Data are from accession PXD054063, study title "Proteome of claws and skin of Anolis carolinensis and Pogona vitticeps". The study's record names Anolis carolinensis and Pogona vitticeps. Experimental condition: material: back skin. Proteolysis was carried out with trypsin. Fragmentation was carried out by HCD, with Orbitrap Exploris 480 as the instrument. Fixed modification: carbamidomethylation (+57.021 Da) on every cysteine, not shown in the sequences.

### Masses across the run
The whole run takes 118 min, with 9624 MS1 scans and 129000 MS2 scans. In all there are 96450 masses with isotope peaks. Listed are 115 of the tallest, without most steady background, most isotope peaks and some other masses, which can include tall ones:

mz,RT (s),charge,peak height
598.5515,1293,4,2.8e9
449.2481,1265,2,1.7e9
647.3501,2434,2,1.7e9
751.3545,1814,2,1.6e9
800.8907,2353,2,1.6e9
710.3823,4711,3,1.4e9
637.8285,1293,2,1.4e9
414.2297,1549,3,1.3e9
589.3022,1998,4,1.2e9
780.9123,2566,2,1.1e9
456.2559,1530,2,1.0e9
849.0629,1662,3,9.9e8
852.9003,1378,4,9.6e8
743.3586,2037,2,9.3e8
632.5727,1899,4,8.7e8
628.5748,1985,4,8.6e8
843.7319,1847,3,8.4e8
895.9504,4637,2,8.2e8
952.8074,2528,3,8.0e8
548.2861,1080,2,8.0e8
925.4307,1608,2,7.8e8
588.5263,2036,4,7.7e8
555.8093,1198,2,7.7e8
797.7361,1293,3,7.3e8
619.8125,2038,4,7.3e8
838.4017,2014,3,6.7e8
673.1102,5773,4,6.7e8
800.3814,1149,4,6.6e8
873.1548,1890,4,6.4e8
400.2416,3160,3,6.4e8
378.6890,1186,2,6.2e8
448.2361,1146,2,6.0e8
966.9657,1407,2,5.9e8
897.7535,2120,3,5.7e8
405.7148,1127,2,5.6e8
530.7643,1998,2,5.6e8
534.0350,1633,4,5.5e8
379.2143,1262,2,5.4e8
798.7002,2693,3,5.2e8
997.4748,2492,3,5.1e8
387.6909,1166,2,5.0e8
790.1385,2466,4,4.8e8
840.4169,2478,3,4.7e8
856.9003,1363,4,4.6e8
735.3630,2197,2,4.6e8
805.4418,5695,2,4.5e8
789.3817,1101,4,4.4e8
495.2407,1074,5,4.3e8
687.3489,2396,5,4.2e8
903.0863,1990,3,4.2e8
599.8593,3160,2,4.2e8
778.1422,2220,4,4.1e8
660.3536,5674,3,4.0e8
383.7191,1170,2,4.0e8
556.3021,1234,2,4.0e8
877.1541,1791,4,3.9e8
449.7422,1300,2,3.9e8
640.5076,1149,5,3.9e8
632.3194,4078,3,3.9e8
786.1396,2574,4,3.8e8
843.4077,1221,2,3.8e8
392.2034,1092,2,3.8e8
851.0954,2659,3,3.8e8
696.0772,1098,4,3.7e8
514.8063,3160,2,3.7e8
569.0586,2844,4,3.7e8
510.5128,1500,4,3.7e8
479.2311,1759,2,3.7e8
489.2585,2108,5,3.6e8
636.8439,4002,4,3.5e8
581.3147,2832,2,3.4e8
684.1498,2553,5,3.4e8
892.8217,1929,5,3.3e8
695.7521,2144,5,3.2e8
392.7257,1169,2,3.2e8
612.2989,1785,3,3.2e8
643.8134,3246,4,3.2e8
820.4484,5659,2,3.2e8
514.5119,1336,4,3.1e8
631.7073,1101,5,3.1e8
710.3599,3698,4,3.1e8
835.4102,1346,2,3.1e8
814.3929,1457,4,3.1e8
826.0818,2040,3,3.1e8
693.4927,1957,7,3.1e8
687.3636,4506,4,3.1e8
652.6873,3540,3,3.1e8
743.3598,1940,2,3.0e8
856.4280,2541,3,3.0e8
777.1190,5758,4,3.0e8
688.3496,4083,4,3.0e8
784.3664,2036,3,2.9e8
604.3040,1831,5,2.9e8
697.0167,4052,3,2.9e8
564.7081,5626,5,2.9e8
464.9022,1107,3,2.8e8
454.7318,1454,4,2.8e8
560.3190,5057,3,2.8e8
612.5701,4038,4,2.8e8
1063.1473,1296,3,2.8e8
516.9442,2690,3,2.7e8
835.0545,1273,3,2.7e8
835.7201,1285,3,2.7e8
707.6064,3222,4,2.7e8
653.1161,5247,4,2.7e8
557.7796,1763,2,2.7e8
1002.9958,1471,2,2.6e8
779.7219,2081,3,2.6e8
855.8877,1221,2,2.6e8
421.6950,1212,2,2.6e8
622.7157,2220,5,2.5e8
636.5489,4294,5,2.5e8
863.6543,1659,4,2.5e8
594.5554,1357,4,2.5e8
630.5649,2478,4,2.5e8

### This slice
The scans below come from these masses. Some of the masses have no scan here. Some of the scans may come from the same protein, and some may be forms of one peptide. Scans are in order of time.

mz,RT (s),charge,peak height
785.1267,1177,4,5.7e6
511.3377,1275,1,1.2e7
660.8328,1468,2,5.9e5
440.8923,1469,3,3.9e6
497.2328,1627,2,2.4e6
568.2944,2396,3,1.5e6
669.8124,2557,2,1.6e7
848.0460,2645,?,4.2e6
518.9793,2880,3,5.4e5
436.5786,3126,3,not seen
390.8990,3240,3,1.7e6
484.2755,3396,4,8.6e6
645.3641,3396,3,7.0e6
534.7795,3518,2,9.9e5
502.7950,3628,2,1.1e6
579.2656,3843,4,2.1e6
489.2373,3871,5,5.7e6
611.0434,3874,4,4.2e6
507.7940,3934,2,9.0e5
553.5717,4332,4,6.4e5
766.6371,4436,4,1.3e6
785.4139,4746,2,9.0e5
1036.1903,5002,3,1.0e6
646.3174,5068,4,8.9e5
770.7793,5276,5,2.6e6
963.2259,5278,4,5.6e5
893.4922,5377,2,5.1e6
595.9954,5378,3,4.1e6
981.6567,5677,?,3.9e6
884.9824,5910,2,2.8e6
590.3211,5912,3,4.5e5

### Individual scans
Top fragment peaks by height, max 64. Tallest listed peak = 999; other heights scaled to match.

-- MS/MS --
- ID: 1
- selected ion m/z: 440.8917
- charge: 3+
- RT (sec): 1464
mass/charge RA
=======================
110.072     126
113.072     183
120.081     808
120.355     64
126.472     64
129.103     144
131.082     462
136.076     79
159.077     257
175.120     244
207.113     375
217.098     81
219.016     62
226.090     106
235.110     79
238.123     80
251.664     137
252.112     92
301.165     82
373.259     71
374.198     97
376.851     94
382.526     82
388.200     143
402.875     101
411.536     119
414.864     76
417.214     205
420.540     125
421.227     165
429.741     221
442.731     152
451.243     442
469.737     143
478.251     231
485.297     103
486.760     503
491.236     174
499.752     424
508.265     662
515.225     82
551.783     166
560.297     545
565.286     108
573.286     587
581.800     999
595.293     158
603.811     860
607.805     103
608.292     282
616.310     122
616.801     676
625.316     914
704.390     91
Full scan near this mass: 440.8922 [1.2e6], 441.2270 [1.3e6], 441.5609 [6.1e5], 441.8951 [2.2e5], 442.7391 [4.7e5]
Possible identities:
  ASFNHFDRK[Carbamyl]R, 0.90
From: Alpha-actinin-3 (ACTN3, A0A6J0V847)
Assigned peaks:
581.800  y8 2+
625.316  y9 2+
120.081  Imm-F
616.801  y9-NH3 2+
508.265  y7 2+
573.286  y8-NH3 2+
131.082  a2
451.243  y6 2+
499.752  y7-NH3 2+
207.113  SF-CO internal
159.077  b2
175.120  y1
417.214  y9 3+
442.731  y6-NH3 2+
388.200  y8 3+
251.664  y3 2+
110.072  Imm-H
616.310  y9-H2O 2+
485.297  y3-NH3
374.198  y5-NH3 2+
252.112  NH internal
217.098  SF-H2O internal
235.110  SF internal

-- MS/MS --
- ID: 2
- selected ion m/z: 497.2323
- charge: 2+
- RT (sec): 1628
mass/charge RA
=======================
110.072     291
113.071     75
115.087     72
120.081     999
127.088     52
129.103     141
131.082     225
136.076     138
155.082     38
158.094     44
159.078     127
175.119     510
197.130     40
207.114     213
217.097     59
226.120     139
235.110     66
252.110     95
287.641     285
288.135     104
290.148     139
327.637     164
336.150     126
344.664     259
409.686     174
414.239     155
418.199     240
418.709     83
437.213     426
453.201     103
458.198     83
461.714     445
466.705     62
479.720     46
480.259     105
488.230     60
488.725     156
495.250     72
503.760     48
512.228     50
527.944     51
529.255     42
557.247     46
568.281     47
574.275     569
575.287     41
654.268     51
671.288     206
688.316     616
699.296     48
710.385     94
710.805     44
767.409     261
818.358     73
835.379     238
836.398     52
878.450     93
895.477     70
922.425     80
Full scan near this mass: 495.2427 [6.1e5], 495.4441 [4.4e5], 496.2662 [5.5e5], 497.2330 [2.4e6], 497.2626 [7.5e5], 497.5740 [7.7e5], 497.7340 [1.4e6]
Compared with scan 1, this peptide measures about 327.20 Da lighter. The peaks in common include that scan's b2 and y1. Shifted by that mass, divided by the ion's charge: that scan's y6 2+ to 287.641 (y4 2+ here), y7 2+ to 344.664 (y5 2+ here), y8 2+ to 418.199 (y6 2+ here), y9 2+ to 461.714 (y7 2+ here).
Possible identities:
  ASFNHFDR, 0.99
From: Alpha-actinin-3 (ACTN3, A0A6J0V847)
Assigned peaks:
120.081  Imm-F
688.316  y5
574.275  y4
175.119  y1
461.714  y7 2+
437.213  y3
110.072  Imm-H
287.641  y4 2+
344.664  y5 2+
418.199  y6 2+
835.379  y6
131.082  a2
207.114  SF-CO internal
671.288  y5-NH3
409.686  y6-NH3 2+
488.725  p-NH3 2+
290.148  y2
159.078  b2
336.150  y5-NH3 2+
288.135  b3-H2O
453.201  y7-NH3 2+
252.110  NH internal
922.425  y7
818.358  y6-NH3
235.110  SF internal
488.230  p-H2O 2+
217.097  SF-H2O internal
557.247  b5
158.094  y1-NH3
529.255  a5

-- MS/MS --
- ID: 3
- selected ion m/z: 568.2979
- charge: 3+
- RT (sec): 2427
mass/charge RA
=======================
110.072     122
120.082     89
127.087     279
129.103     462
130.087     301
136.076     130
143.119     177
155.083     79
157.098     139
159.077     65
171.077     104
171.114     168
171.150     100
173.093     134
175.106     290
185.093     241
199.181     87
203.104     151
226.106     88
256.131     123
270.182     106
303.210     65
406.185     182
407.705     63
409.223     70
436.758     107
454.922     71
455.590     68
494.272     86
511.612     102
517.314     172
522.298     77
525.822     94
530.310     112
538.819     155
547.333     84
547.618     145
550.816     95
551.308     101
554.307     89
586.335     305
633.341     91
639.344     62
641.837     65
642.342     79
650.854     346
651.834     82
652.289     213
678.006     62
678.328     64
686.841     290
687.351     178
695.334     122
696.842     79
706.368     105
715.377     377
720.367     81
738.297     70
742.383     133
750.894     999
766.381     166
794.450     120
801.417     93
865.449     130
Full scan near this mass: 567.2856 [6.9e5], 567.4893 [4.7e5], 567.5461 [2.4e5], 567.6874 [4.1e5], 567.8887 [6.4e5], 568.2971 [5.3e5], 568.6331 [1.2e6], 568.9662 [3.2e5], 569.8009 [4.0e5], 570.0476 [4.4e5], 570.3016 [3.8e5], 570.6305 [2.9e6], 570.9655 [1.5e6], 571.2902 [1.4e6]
Possible identities:
  TTAEEALDRINADRK, 0.99
From: Fetuin-B (FETUB, A0A6J0V010)
Assigned peaks:
750.894  y13 2+
129.103  y1-H2O
715.377  y12 2+
650.854  y11 2+
586.335  y10 2+
130.087  y1-NH3
175.106  a2
185.093  b2-H2O
203.104  b2
173.093  TA internal
742.383  y13-NH3 2+
256.131  b3-H2O
436.758  y7 2+
706.368  y12-H2O 2+
550.816  y9 2+
801.417  y14 2+
494.272  y8 2+
155.083  TA-H2O internal
642.342  y11-NH3 2+

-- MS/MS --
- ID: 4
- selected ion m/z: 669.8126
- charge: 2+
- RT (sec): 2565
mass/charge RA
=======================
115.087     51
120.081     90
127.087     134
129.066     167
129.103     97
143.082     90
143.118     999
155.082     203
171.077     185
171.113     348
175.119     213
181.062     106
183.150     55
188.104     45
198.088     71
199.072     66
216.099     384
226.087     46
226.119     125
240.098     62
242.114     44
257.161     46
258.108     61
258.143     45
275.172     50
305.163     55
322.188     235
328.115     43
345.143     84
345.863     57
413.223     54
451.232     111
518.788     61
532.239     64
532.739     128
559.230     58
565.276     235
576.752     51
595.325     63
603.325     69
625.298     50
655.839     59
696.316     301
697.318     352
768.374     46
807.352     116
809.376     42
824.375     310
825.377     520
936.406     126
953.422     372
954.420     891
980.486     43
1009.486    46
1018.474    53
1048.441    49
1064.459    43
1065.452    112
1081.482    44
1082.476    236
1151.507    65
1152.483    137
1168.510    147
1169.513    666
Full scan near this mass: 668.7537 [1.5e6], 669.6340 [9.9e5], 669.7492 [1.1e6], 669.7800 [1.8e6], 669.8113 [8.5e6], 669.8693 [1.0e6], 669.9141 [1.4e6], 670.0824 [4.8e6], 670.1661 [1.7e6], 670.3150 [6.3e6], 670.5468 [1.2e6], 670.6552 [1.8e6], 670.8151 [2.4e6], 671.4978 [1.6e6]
Possible identities:
  GISQEQMNEFR, 0.99
From: Alpha-actinin-3 (ACTN3, A0A6J0V847)
Assigned peaks:
143.118  a2
953.422  y7
171.113  b2
824.375  y6
696.316  y5
565.276  y4
322.188  y2
175.119  y1
1168.510  y9
807.352  y6-NH3
451.232  y3
120.081  Imm-F
345.143  SQE internal
532.239  y8-H2O 2+
305.163  y2-NH3
625.298  b6-H2O
258.143  b3
1081.482  y8
1064.459  y8-NH3

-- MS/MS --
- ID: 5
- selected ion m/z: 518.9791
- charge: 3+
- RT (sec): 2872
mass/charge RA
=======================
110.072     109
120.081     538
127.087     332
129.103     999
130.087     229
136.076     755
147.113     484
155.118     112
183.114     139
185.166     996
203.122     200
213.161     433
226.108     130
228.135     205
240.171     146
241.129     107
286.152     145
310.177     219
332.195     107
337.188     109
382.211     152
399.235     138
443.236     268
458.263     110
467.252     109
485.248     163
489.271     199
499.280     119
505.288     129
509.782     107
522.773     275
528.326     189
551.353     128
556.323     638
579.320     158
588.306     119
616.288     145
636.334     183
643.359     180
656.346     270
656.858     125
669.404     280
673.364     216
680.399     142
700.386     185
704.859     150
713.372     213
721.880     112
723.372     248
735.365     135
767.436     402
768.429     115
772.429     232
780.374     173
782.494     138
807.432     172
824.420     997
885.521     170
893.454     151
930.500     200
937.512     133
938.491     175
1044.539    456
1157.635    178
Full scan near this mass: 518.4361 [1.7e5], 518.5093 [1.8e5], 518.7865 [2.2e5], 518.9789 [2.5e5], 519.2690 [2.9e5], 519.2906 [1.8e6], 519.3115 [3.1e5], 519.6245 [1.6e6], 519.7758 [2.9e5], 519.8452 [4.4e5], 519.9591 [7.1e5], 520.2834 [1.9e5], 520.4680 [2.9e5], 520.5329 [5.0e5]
Possible identities:
  RTGQIILVNNIQGK isolated at M+1, 0.99
From: Dehydrogenase/reductase SDR family member 7C (DHRS7C, A0A6J0T3L4)
Assigned peaks:
129.103  y1-H2O
556.323  b5
147.113  y1
669.404  b6
656.346  y6-NH3
443.236  b4
772.429  y7
130.087  y1-NH3
673.364  y6
528.326  a5
885.521  y8
782.494  b7
337.188  y6 2+
332.195  y3
241.129  b2-NH3

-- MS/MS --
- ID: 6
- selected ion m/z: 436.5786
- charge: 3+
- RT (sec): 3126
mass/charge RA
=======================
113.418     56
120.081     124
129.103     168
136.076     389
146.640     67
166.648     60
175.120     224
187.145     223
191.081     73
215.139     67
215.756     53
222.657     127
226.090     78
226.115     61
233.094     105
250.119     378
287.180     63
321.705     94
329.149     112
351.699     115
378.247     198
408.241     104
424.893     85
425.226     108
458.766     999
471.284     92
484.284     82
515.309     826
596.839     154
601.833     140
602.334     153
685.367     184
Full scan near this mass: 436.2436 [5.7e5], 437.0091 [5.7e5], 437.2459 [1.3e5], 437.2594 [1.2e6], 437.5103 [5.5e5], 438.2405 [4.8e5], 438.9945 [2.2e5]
Possible identities:
  NYITIEELRR isolated at M+1, 0.99
From: Alpha-actinin-3 (ACTN3, A0A6J0V847)
Assigned peaks:
458.766  y7 2+
515.309  y8 2+
136.076  Imm-Y
250.119  a2
175.120  y1
187.145  IT-CO internal
685.367  y5-NH3
596.839  y9 2+
222.657  y3 2+
351.699  y5 2+
408.241  y6 2+
215.139  IT internal
287.180  y4 2+

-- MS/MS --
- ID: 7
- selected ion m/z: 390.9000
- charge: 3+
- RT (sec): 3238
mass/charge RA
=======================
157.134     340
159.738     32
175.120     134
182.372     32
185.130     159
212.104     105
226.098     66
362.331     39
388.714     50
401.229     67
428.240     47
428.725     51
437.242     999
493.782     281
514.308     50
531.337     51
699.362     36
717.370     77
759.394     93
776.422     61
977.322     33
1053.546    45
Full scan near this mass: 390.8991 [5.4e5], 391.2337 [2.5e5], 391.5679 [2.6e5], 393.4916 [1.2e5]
Possible identities:
  ALIPNMISRR, 0.99
From: Dehydrogenase/reductase SDR family member 7C (DHRS7C, A0A6J0T3L4)
Assigned peaks:
437.242  y7 2+
157.134  a2
493.782  y8 2+
185.130  b2
175.120  y1
212.104  PN internal
759.394  y6-NH3
401.229  y3-NH3
776.422  y6
531.337  y4
428.725  y7-NH3 2+
388.714  y6 2+
514.308  y4-NH3
428.240  y7-H2O 2+
699.362  PNMISR internal

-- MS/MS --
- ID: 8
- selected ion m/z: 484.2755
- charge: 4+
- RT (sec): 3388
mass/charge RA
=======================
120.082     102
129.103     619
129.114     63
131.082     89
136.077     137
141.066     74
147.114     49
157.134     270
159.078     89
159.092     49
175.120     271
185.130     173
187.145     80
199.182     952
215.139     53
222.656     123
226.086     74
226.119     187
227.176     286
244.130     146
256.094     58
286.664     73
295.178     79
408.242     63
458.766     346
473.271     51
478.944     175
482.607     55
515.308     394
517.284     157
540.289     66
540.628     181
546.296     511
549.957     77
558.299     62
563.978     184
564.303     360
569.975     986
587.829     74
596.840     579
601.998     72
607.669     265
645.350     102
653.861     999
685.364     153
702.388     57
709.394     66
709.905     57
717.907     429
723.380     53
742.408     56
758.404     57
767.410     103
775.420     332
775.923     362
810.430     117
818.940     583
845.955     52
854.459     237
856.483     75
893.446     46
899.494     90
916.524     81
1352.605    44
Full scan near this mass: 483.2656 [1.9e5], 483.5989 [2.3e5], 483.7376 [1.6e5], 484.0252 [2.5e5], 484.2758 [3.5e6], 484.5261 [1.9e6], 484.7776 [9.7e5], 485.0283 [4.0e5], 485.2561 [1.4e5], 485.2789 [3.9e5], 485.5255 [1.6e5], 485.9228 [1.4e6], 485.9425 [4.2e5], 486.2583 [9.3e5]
Possible identities:
  ILASDKNYITIEELRR, 0.99
From: Alpha-actinin-3 (ACTN3, A0A6J0V847)
Assigned peaks:
653.861  y10 2+
569.975  y14 3+
199.182  a2
818.940  y13 2+
596.840  y9 2+
546.296  y13 3+
717.907  y11 2+
515.308  y8 2+
775.923  y12 2+ isotope
458.766  y7 2+
775.420  y12 2+
227.176  b2
175.120  y1
157.134  LA-CO internal
607.669  y15 3+
854.459  y14 2+
478.944  y11 3+
185.130  LA internal
517.284  y12 3+
685.364  y5-NH3
244.130  DK internal
136.077  Imm-Y
222.656  y3 2+
810.430  y13-NH3 2+
645.350  y10-NH3 2+
899.494  y7-NH3
131.082  AS-CO internal
159.078  AS internal
916.524  y7
187.145  IT-CO internal
141.066  AS-H2O internal
587.829  y9-H2O 2+
709.394  y11-NH3 2+
408.242  y6 2+
129.114  Imm-R
702.388  y5
742.408  b7
215.139  IT internal

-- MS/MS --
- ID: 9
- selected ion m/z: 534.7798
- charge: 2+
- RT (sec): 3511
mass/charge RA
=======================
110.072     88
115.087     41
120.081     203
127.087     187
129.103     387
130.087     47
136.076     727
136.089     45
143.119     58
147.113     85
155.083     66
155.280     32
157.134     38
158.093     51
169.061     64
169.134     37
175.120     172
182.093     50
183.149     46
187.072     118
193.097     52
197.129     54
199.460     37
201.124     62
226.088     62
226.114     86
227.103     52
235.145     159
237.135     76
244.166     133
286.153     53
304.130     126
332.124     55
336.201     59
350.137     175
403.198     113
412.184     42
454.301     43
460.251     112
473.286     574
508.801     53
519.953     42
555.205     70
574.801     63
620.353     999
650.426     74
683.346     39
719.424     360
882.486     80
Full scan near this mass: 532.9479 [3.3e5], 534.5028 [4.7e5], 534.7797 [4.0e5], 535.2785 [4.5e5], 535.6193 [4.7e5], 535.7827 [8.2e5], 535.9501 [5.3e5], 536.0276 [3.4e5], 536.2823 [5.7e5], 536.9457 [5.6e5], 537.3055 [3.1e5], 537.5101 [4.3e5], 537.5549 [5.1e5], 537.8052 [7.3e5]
Possible identities:
  EGYVFGLQR, 0.99
From: Fetuin-B (FETUB, A0A6J0V010)
Assigned peaks:
620.353  y5
136.076  Imm-Y
473.286  y4
719.424  y6
120.081  Imm-F
350.137  b3
175.120  y1
187.072  b2
882.486  y7
169.061  b2-H2O
332.124  b3-H2O
286.153  y2-NH3
158.093  y1-NH3

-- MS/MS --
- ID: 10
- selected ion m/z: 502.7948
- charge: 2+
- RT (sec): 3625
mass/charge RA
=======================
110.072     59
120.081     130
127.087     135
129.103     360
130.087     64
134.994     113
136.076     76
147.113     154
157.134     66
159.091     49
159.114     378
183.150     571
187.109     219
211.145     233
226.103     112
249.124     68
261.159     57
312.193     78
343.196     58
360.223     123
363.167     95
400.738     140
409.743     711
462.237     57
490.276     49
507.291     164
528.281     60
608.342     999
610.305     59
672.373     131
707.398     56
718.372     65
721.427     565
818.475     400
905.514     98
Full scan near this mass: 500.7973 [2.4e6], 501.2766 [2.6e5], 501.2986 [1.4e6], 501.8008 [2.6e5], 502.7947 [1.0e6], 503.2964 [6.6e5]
Possible identities:
  VSPLTFNVK, 0.99
From: Caveolae-associated protein 2 (CAVIN2, A0A6J0UZT4)
Assigned peaks:
608.342  y5
409.743  y7 2+
183.150  PL-CO internal
721.427  y6
818.475  y7
159.114  a2
129.103  y1-H2O
211.145  PL internal
187.109  b2
507.291  y4
147.113  y1
400.738  y7-H2O 2+
672.373  PLTFNV internal
120.081  Imm-F
360.223  y3
905.514  y8
363.167  TFN internal
312.193  PLT internal
249.124  TF internal
130.087  y1-NH3
343.196  y3-NH3
462.237  TFNV internal

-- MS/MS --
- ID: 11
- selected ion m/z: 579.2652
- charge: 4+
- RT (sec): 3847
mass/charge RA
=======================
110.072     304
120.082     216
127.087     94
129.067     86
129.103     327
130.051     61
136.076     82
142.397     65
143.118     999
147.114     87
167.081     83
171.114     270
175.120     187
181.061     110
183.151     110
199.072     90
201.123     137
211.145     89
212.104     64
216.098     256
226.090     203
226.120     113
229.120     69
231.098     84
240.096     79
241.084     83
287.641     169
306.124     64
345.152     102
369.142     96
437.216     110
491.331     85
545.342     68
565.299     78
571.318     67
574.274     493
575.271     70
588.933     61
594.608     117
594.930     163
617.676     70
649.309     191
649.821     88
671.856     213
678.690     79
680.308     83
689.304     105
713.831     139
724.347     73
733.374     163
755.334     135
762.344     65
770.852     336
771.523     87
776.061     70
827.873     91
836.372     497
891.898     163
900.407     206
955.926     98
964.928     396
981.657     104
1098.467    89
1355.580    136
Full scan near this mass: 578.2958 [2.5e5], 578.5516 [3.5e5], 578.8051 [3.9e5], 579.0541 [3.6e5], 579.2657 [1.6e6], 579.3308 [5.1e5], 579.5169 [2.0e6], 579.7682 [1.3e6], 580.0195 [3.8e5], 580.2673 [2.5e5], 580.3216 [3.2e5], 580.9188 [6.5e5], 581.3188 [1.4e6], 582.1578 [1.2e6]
Compared with scan 2, the neutral mass is about 1320.58 Da heavier. The peaks in common include scan 2's y1, y3, y4 and y4 2+.
Possible identities:
  GISQEQMNEFRASFN[Deamidated]HFDR, 0.99
From: Alpha-actinin-3 (ACTN3, A0A6J0V847)
Assigned peaks:
143.118  a2
836.372  y6
574.274  y4
964.928  y15 2+
770.852  y12 2+
110.072  Imm-H
171.114  b2
216.098  SQ internal
120.082  Imm-F
900.407  y14 2+
649.309  y10 2+
175.120  y1
287.641  y4 2+
891.898  y14-NH3 2+
713.831  y11 2+
201.123  IS internal
437.216  y3
689.304  y5
345.152  y5 2+
955.926  y15-H2O 2+
762.344  y12-NH3 2+

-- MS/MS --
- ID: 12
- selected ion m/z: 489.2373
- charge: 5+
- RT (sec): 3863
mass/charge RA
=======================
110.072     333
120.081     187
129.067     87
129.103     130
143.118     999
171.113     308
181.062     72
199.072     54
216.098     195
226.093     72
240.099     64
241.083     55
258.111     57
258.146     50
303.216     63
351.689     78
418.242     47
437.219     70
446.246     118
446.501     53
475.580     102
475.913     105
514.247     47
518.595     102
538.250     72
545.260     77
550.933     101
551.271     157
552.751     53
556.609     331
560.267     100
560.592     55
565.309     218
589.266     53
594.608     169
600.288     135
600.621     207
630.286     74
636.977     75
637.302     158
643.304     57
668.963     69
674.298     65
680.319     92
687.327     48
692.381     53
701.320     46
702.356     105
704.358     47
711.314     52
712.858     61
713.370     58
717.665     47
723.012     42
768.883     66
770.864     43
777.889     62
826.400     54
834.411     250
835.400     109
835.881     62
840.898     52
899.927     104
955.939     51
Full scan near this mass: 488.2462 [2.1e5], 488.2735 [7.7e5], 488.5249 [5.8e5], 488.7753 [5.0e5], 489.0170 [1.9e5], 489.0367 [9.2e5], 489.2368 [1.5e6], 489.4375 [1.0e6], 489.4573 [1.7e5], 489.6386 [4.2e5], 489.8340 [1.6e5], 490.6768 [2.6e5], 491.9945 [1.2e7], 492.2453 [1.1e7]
Possible identities:
  GISQEQMNEFRASFNHFDRK isolated at M+1, 0.99
From: Alpha-actinin-3 (ACTN3, A0A6J0V847)
Assigned peaks:
143.118  a2
110.072  Imm-H
556.609  y13 3+
171.113  b2
834.411  y13 2+
565.309  y4
600.621  y14 3+ isotope
216.098  SQ internal
120.081  Imm-F
600.288  y14 3+
129.103  y1-H2O
475.913  y11 3+ isotope
899.927  y14 2+
518.595  y12 3+
475.580  y11 3+
351.689  y5 2+
768.883  y12-NH3 2+
240.099  QE-H2O internal
303.216  y2
712.858  y11 2+
258.111  QE internal
643.304  b6
258.146  b3
687.327  b12-H2O 2+
704.358  y11-NH3 2+
418.242  y3

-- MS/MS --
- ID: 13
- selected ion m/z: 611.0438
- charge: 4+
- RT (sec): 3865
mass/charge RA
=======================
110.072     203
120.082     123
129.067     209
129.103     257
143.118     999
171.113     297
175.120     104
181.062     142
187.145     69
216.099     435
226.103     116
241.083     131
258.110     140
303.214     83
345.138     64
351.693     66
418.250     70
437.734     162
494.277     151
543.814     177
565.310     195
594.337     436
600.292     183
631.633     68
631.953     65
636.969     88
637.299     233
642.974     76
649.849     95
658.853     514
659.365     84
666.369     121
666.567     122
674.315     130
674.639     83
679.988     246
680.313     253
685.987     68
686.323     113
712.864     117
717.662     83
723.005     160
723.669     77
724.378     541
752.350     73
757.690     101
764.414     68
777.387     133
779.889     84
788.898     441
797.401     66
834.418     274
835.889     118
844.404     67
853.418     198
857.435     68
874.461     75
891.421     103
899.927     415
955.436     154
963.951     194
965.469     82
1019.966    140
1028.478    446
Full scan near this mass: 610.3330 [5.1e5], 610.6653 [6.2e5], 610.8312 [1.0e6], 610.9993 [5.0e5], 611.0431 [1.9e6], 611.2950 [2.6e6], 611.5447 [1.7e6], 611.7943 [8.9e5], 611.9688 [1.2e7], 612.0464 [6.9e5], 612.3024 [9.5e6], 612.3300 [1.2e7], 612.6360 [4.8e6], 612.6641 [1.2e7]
Compared with scan 11, this peptide measures about 127.11 Da heavier. Recurring here: scan 11's b2. Shifted by that mass, divided by the ion's charge: that scan's y10 2+ to 712.864 (y11 2+ here), y11 2+ to 777.387 (y12 2+ here), y12 2+ to 834.418 (y13 2+ here), y14 2+ to 963.951 (y15 2+ here), y15 2+ to 1028.478 (y16 2+ here).
Possible identities:
  GISQEQMNEFRASFNHFDRK, 0.99
From: Alpha-actinin-3 (ACTN3, A0A6J0V847)
Assigned peaks:
143.118  a2
1028.478  y16 2+
899.927  y14 2+
171.113  b2
834.418  y13 2+
129.103  y1-H2O
110.072  Imm-H
565.310  y4
963.951  y15 2+
600.292  y14 3+
955.436  y15-NH3 2+
1019.966  y16-NH3 2+
777.387  y12 2+
120.082  Imm-F
712.864  y11 2+
686.323  y16 3+ isotope
891.421  y14-NH3 2+
757.690  y18 3+
303.214  y2
642.974  y15 3+
685.987  y16 3+
351.693  y5 2+

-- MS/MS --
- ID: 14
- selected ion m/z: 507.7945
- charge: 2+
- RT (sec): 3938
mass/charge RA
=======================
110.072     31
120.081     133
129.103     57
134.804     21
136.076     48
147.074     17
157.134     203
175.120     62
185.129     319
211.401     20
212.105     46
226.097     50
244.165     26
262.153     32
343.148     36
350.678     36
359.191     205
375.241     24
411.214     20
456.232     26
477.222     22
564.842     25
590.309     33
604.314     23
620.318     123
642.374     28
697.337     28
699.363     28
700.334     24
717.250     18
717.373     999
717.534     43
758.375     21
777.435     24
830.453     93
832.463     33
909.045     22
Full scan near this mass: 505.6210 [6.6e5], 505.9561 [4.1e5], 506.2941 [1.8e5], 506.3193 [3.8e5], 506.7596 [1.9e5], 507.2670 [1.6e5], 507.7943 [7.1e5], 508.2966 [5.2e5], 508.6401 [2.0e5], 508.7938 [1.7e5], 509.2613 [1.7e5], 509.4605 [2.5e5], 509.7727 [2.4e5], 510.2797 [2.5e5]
Against scan 7, this peptide measures about 156.10 Da lighter. Recurring here: scan 7's b2 and y1. Shifted by that mass, divided by the ion's charge: that scan's y4 to 375.241 (y3 here), y6 to 620.318 (y5 here), y7 2+ to 359.191 (y6 2+ here).
Possible identities:
  ALIPNMISR, 0.99
From: Dehydrogenase/reductase SDR family member 7C (DHRS7C, A0A6J0T3L4)
Assigned peaks:
717.373  y6
185.129  b2
359.191  y6 2+
157.134  a2
620.318  y5
830.453  y7
175.120  y1
212.105  PN internal
350.678  y6-NH3 2+
343.148  PNM internal
262.153  y2
699.363  y6-H2O
456.232  IPNM internal
375.241  y3

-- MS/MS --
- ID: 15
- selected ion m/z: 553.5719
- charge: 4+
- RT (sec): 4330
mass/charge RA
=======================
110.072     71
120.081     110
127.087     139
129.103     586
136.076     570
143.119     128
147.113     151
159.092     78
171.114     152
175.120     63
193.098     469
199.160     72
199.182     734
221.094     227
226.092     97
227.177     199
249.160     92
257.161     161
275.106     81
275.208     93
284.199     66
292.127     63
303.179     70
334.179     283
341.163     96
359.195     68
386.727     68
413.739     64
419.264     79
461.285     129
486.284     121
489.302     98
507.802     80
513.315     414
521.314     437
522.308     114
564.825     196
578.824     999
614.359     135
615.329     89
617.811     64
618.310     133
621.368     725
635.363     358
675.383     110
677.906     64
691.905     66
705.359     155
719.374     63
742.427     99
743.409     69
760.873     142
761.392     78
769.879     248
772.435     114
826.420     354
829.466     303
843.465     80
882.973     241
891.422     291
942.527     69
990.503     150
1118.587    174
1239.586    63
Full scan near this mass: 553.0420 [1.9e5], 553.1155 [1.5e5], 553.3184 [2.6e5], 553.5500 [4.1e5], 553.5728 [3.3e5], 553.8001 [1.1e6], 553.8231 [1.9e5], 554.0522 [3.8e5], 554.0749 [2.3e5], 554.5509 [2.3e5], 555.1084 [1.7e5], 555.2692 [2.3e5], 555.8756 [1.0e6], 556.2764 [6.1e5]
Possible identities:
  LRRQFAAQANIIGPWIQTK, 0.99
From: Alpha-actinin-3 (ACTN3, A0A6J0V847)
Assigned peaks:
578.824  b10 2+
129.103  y1-H2O
635.363  b11 2+
829.466  y7
147.113  y1
127.087  b2-NH3 2+
486.284  b8 2+
772.435  y6
675.383  y5
120.081  Imm-F
489.302  y4
341.163  GPW internal
159.092  Imm-W
942.527  y8
386.727  b6 2+
359.195  y3-NH3
691.905  b12 2+
284.199  IIG internal
413.739  b7-NH3 2+

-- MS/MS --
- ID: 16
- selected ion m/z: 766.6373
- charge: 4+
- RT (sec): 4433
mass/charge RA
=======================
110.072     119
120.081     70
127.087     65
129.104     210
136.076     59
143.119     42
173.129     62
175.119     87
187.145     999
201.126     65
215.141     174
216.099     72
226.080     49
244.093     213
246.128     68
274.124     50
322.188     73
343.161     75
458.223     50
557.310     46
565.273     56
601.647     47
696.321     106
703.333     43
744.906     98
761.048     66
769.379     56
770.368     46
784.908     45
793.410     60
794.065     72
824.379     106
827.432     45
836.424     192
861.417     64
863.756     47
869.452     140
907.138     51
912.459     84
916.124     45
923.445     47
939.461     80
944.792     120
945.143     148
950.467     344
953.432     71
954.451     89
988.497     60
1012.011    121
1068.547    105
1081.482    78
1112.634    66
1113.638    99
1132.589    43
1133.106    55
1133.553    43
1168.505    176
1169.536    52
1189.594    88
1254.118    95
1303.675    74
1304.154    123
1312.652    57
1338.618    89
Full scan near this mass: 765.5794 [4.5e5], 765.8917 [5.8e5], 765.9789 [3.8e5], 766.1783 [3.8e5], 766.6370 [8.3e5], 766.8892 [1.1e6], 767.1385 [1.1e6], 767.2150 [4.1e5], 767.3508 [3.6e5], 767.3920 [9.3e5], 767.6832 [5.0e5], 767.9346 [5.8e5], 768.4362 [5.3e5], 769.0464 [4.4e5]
Against scan 4, the neutral mass is about 1724.91 Da heavier. Shared peaks include scan 4's y1, y2, y4, y5, y6, y7, y8 and y9.
Possible identities:
  TINEVENQILTRDAKGISQEQMNEFR, 0.99
From: Alpha-actinin-3 (ACTN3, A0A6J0V847)
Assigned peaks:
187.145  a2
950.467  y24 3+
244.093  NE internal
836.424  y21 3+
1168.505  y9
215.141  b2
869.452  y22 3+
1012.011  y17 2+
696.321  y5
824.379  y6
1068.547  y18 2+
1254.118  y21 2+
1338.618  y11
1189.594  y20 2+
175.119  y1
912.459  y23 3+
1081.482  y8
343.161  NEV internal
1303.675  y22 2+
322.188  y2
216.099  SQ internal
953.432  y7
120.081  Imm-F
201.126  IS internal
173.129  IS-CO internal
793.410  y20 3+
769.379  y13 2+
565.273  y4
458.223  b4
1132.589  y19 2+

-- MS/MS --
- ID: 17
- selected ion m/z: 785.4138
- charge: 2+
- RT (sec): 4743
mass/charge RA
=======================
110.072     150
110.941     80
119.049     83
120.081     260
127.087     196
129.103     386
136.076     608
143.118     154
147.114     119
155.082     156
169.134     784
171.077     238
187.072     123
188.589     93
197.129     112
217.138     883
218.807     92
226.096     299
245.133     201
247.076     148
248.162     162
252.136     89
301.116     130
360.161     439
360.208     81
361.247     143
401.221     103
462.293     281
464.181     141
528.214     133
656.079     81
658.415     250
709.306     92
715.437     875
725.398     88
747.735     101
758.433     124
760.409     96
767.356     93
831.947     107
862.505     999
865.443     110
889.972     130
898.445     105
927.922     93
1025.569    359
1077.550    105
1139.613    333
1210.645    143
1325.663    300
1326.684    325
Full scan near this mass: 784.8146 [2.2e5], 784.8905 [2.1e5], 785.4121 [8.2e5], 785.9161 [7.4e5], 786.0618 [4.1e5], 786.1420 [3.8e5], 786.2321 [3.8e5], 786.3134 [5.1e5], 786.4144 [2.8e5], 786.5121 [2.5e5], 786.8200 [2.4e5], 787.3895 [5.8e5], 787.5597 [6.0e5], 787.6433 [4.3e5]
Possible identities:
  IMDANYFGPVTLTK, 0.90
From: Dehydrogenase/reductase SDR family member 7C (DHRS7C, A0A6J0T3L4)
Assigned peaks:
862.505  y8
217.138  a2
715.437  y7
169.134  PV-CO internal
136.076  Imm-Y
360.161  b3
129.103  y1-H2O
1025.569  y9
1139.613  y10
462.293  y4
120.081  Imm-F
658.415  y6
245.133  b2
127.087  GP-CO internal
248.162  y2
155.082  GP internal
247.076  MD internal
1210.645  y11
361.247  y3
464.181  DANY internal
528.214  b5-NH3
301.116  DAN internal
187.072  DA internal
147.114  y1
197.129  PV internal
401.221  FGPV internal

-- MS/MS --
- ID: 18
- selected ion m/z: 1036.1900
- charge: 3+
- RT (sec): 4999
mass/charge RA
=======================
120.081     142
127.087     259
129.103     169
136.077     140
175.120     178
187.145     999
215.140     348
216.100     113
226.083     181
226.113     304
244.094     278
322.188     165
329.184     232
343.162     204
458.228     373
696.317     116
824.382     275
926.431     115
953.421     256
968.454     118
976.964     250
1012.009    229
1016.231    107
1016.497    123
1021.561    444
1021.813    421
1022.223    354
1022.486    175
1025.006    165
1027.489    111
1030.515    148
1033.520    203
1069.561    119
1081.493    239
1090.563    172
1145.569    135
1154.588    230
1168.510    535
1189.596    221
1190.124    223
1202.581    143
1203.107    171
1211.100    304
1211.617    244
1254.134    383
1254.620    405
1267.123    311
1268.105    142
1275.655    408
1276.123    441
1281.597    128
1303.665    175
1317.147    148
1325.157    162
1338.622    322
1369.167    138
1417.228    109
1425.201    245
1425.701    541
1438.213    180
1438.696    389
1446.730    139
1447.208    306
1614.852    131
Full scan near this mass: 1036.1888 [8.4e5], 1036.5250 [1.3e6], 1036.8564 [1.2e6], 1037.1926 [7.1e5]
Compared with scan 16, this peptide measures about 43.03 Da heavier. Shared peaks include that scan's y1, y2, y5, y6, y7, y8, y9 and y11. Moved by the same mass, divided by the ion's charge: scan 16's y17 2+ to 1033.520, y20 2+ to 1211.100.
Possible identities:
  TINEVENQILTRDAK[Carbamyl]GISQEQMNEFR, 0.85
From: Alpha-actinin-3 (ACTN3, A0A6J0V847)
Assigned peaks:
187.145  a2
1168.510  y9
458.228  b4
215.140  b2
1338.622  y11
1267.123  y21-NH3 2+
1211.100  y20 2+
244.094  NE internal
824.382  y6
953.421  y7
976.964  y16 2+
1081.493  y8
329.184  b3
1154.588  b10
343.162  NEV internal
1033.520  y17 2+
226.083  NE-H2O internal
1438.213  y24-NH3 2+
175.120  y1
1025.006  y17-NH3 2+
322.188  y2
1325.157  y22 2+
1030.515  p-NH3 3+
1202.581  y20-NH3 2+
120.081  Imm-F
1446.730  y24 2+
1145.569  y19-NH3 2+
1281.597  y10
968.454  y16-NH3 2+
696.317  y5
926.431  y15 2+
216.100  SQ internal

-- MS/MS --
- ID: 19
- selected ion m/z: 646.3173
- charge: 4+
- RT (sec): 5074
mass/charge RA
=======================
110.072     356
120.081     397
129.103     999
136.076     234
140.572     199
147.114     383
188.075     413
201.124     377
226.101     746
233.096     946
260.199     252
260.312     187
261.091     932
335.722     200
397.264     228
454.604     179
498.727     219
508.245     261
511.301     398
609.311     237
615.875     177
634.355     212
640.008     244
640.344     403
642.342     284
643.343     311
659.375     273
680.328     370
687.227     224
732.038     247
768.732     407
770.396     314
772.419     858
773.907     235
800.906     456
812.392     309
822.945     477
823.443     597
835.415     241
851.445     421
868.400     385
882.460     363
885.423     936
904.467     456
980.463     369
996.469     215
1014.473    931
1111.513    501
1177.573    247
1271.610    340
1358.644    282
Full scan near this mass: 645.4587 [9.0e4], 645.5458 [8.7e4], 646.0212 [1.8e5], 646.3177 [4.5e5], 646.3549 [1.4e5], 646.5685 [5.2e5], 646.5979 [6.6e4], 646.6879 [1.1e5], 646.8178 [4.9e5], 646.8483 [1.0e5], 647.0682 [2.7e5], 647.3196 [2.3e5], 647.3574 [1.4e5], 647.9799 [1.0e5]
Possible identities:
  MEEIGHISVDISGSLEDQMNHLK, 0.99
From: Alpha-actinin-3 (ACTN3, A0A6J0V847)
Assigned peaks:
129.103  y1-H2O
233.096  a2
885.423  y7
261.091  b2
1014.473  y8
1111.513  b10
511.301  y4
868.400  y7-NH3
147.114  y1
110.072  Imm-H
1271.610  y11
770.396  y6
642.342  y5
1358.644  y12
260.199  y2

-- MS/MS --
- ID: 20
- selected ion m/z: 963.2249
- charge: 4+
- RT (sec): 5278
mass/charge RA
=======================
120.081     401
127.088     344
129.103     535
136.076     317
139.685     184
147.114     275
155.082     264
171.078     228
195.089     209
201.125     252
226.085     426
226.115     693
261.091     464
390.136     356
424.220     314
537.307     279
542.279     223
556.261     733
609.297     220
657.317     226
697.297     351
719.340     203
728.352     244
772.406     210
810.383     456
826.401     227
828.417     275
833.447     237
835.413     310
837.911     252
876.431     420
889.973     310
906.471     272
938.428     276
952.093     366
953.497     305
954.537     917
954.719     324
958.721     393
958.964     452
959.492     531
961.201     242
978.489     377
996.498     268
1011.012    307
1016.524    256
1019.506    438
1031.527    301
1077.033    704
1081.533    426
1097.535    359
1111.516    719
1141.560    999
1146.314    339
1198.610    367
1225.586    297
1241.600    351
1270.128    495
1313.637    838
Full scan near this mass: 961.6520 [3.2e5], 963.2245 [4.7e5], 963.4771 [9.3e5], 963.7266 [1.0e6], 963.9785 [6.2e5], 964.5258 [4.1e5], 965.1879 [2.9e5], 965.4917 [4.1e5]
Relative to scan 19, this peptide measures about 1267.63 Da heavier. Recurring here: scan 19's b2, b10 and y1.
Possible identities:
  MEEIGHISVDISGSLEDQMNHLKQHEQNIINYK, 0.99
From: Alpha-actinin-3 (ACTN3, A0A6J0V847)
Assigned peaks:
1141.560  y18 2+
1313.637  y22 2+
556.261  b10 2+
1111.516  b10
1077.033  y17 2+
129.103  y1-H2O
1270.128  y21 2+
261.091  b2
810.383  b7
958.964  p-NH3 4+
1019.506  y16 2+
958.721  p-H2O 4+
978.489  b9-H2O
1097.535  y28 3+
390.136  b3
697.297  b6
1241.600  y20 2+
136.076  Imm-Y
424.220  y3
889.973  y14 2+
1011.012  y16-NH3 2+
537.307  y4
147.114  y1
996.498  b9
201.125  IS internal
728.352  b14 2+
195.089  GH internal
719.340  b14-H2O 2+

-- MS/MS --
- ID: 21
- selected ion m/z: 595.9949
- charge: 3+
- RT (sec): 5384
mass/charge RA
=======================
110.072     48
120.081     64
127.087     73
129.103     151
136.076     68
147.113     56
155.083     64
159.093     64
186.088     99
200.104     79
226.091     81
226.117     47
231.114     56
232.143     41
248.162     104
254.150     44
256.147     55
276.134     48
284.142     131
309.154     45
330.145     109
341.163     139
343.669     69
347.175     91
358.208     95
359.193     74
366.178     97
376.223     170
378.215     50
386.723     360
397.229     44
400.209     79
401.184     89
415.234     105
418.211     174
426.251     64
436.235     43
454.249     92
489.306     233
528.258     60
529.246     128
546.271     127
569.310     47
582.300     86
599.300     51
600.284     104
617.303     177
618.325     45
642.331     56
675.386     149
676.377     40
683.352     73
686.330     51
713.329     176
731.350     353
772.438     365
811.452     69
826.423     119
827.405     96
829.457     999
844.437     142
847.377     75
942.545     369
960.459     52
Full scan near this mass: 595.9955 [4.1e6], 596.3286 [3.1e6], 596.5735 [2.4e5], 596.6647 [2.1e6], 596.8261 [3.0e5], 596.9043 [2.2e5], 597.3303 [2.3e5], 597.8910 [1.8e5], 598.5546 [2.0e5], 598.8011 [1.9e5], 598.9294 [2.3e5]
Compared with scan 15, the neutral mass is about 425.30 Da lighter. Shared peaks include that scan's y1, y4, y5, y6, y7 and y8.
Possible identities:
  QFAAQANIIGPWIQTK, 0.99
From: Alpha-actinin-3 (ACTN3, A0A6J0V847)
Assigned peaks:
829.457  y7
942.545  y8
772.438  y6
386.723  y6 2+
731.350  b7
489.306  y4
617.303  b6
418.211  b4
376.223  y3
129.103  y1-H2O
675.386  y5
844.437  b8
341.163  GPW internal
284.142  PW internal
529.246  b5-NH3
546.271  b5
826.423  b8-H2O
330.145  b3-NH3
415.234  y7 2+
248.162  y2
600.284  b6-NH3
186.088  AN internal
827.405  b8-NH3
358.208  y3-H2O
454.249  IGPW internal
347.175  b3
401.184  b4-NH3
200.104  AQ internal
359.193  y3-NH3
127.087  GP-CO internal
811.452  y7-H2O
155.083  GP internal
120.081  Imm-F
159.093  Imm-W
528.258  b5-H2O
147.113  y1
256.147  PW-CO internal
599.300  b6-H2O
276.134  b2
397.229  PWI internal
676.377  y12-NH3 2+

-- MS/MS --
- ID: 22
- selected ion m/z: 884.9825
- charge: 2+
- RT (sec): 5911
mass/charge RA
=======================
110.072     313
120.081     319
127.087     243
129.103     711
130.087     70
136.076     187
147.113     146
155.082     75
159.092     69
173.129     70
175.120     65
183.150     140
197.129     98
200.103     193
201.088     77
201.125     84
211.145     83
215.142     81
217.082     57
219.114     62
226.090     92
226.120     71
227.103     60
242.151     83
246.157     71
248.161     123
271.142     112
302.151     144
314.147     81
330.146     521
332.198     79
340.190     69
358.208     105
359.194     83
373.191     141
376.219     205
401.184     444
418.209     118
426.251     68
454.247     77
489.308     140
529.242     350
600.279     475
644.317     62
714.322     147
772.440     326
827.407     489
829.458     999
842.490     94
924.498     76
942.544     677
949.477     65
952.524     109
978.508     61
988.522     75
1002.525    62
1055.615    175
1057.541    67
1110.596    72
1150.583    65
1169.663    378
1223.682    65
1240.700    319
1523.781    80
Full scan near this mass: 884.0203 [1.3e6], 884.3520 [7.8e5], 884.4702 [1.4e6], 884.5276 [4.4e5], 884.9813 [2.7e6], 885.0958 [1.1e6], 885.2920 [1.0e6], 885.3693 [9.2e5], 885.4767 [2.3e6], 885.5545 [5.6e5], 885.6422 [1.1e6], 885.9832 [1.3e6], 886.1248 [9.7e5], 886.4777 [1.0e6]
Compared with scan 21, the neutral mass is about 17.01 Da lighter. The peaks in common include scan 21's y1, y2, y3, y4, y6, y7 and y8. Shifted by that mass: scan 21's b6 to 600.279, b7 to 714.322, b8 to 827.407.
Possible identities:
  [Gln->pyro-Glu]-QFAAQANIIGPWIQTK, 0.99
From: Alpha-actinin-3 (ACTN3, A0A6J0V847)
Assigned peaks:
829.458  y7
129.103  y1-H2O
942.544  y8
330.146  b3
827.407  b8
600.279  b6
401.184  b4
1169.663  y10
529.242  b5
772.440  y6
120.081  Imm-F
1240.700  y11
127.087  GP-CO internal
376.219  y3
200.103  AQ internal
714.322  b7
147.113  y1
302.151  a3
373.191  a4
489.308  y4
248.161  y2
418.209  FAAQ internal
271.142  AAQ internal
358.208  y3-H2O
242.151  IQ internal
359.194  y3-NH3
314.147  QAN internal
454.247  IGPW internal
155.082  GP internal
130.087  y1-NH3
159.092  Imm-W
1223.682  y11-NH3
219.114  FA internal

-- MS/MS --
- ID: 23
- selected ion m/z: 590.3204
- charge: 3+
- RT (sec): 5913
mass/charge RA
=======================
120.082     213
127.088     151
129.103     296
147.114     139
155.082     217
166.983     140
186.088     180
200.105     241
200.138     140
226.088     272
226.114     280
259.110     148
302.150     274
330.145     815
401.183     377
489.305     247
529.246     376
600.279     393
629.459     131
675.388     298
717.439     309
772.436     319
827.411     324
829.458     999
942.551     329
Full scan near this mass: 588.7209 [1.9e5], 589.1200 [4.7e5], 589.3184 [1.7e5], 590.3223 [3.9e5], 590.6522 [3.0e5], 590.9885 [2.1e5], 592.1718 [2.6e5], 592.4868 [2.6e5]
The same neutral mass as scan 22, at another charge and at about the same time. Recurring here: scan 22's b5, b6, b8, y1, y4, y6, y7 and y8.
Possible identities:
  [Gln->pyro-Glu]-QFAAQANIIGPWIQTK, 0.99
From: Alpha-actinin-3 (ACTN3, A0A6J0V847)
Assigned peaks:
829.458  y7
330.145  b3
600.279  b6
401.183  b4
529.246  b5
942.551  y8
827.411  b8
772.436  y6
675.388  y5
129.103  y1-H2O
302.150  a3
489.305  y4
200.105  AQ internal
155.082  GP internal
120.082  Imm-F
186.088  AN internal
127.088  GP-CO internal
259.110  b2
147.114  y1

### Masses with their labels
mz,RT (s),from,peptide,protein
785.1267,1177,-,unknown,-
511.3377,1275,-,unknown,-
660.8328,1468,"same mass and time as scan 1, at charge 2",ASFNHFDRK[Carbamyl]R,ACTN3
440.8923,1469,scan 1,ASFNHFDRK[Carbamyl]R,ACTN3
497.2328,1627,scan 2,ASFNHFDR,ACTN3
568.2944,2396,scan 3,TTAEEALDRINADRK,FETUB
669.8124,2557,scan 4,GISQEQMNEFR,ACTN3
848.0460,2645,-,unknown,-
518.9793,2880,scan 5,RTGQIILVNNIQGK isolated at M+1,DHRS7C
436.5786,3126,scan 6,NYITIEELRR isolated at M+1,ACTN3
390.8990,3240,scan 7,ALIPNMISRR,DHRS7C
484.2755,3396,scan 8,ILASDKNYITIEELRR,ACTN3
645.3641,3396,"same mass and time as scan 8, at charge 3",ILASDKNYITIEELRR,ACTN3
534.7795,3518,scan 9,EGYVFGLQR,FETUB
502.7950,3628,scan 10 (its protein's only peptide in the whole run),VSPLTFNVK,CAVIN2 (rests on one peptide)
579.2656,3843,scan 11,GISQEQMNEFRASFN[Deamidated]HFDR,ACTN3
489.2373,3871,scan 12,GISQEQMNEFRASFNHFDRK isolated at M+1,ACTN3
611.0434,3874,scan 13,GISQEQMNEFRASFNHFDRK,ACTN3
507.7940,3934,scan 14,ALIPNMISR,DHRS7C
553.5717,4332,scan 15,LRRQFAAQANIIGPWIQTK,ACTN3
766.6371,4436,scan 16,TINEVENQILTRDAKGISQEQMNEFR,ACTN3
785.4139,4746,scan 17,IMDANYFGPVTLTK,DHRS7C
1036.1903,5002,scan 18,TINEVENQILTRDAK[Carbamyl]GISQEQMNEFR,ACTN3
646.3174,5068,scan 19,MEEIGHISVDISGSLEDQMNHLK,ACTN3
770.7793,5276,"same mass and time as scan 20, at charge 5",MEEIGHISVDISGSLEDQMNHLKQHEQNIINYK,ACTN3
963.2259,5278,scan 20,MEEIGHISVDISGSLEDQMNHLKQHEQNIINYK,ACTN3
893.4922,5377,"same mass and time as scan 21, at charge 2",QFAAQANIIGPWIQTK,ACTN3
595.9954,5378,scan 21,QFAAQANIIGPWIQTK,ACTN3
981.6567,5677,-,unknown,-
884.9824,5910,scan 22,[Gln->pyro-Glu]-QFAAQANIIGPWIQTK,ACTN3
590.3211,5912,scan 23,[Gln->pyro-Glu]-QFAAQANIIGPWIQTK,ACTN3

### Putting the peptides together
- Scans 1, 2, 4, 6, 8, 11, 12, 13, 15, 16, 18, 19, 20, 21, 22 and 23: 12 peptides of Alpha-actinin-3 (ACTN3, A0A6J0V847). These scans cover residues 640-691, 736-771 and 839-854 of its 896 residues.
- Scans 3 and 9: 2 peptides of Fetuin-B (FETUB, A0A6J0V010). These scans cover residues 41-64 of its 476 residues.
- Scans 5, 7, 14 and 17: 4 peptides of Dehydrogenase/reductase SDR family member 7C (DHRS7C, A0A6J0T3L4). These scans cover residues 146-182 of its 311 residues.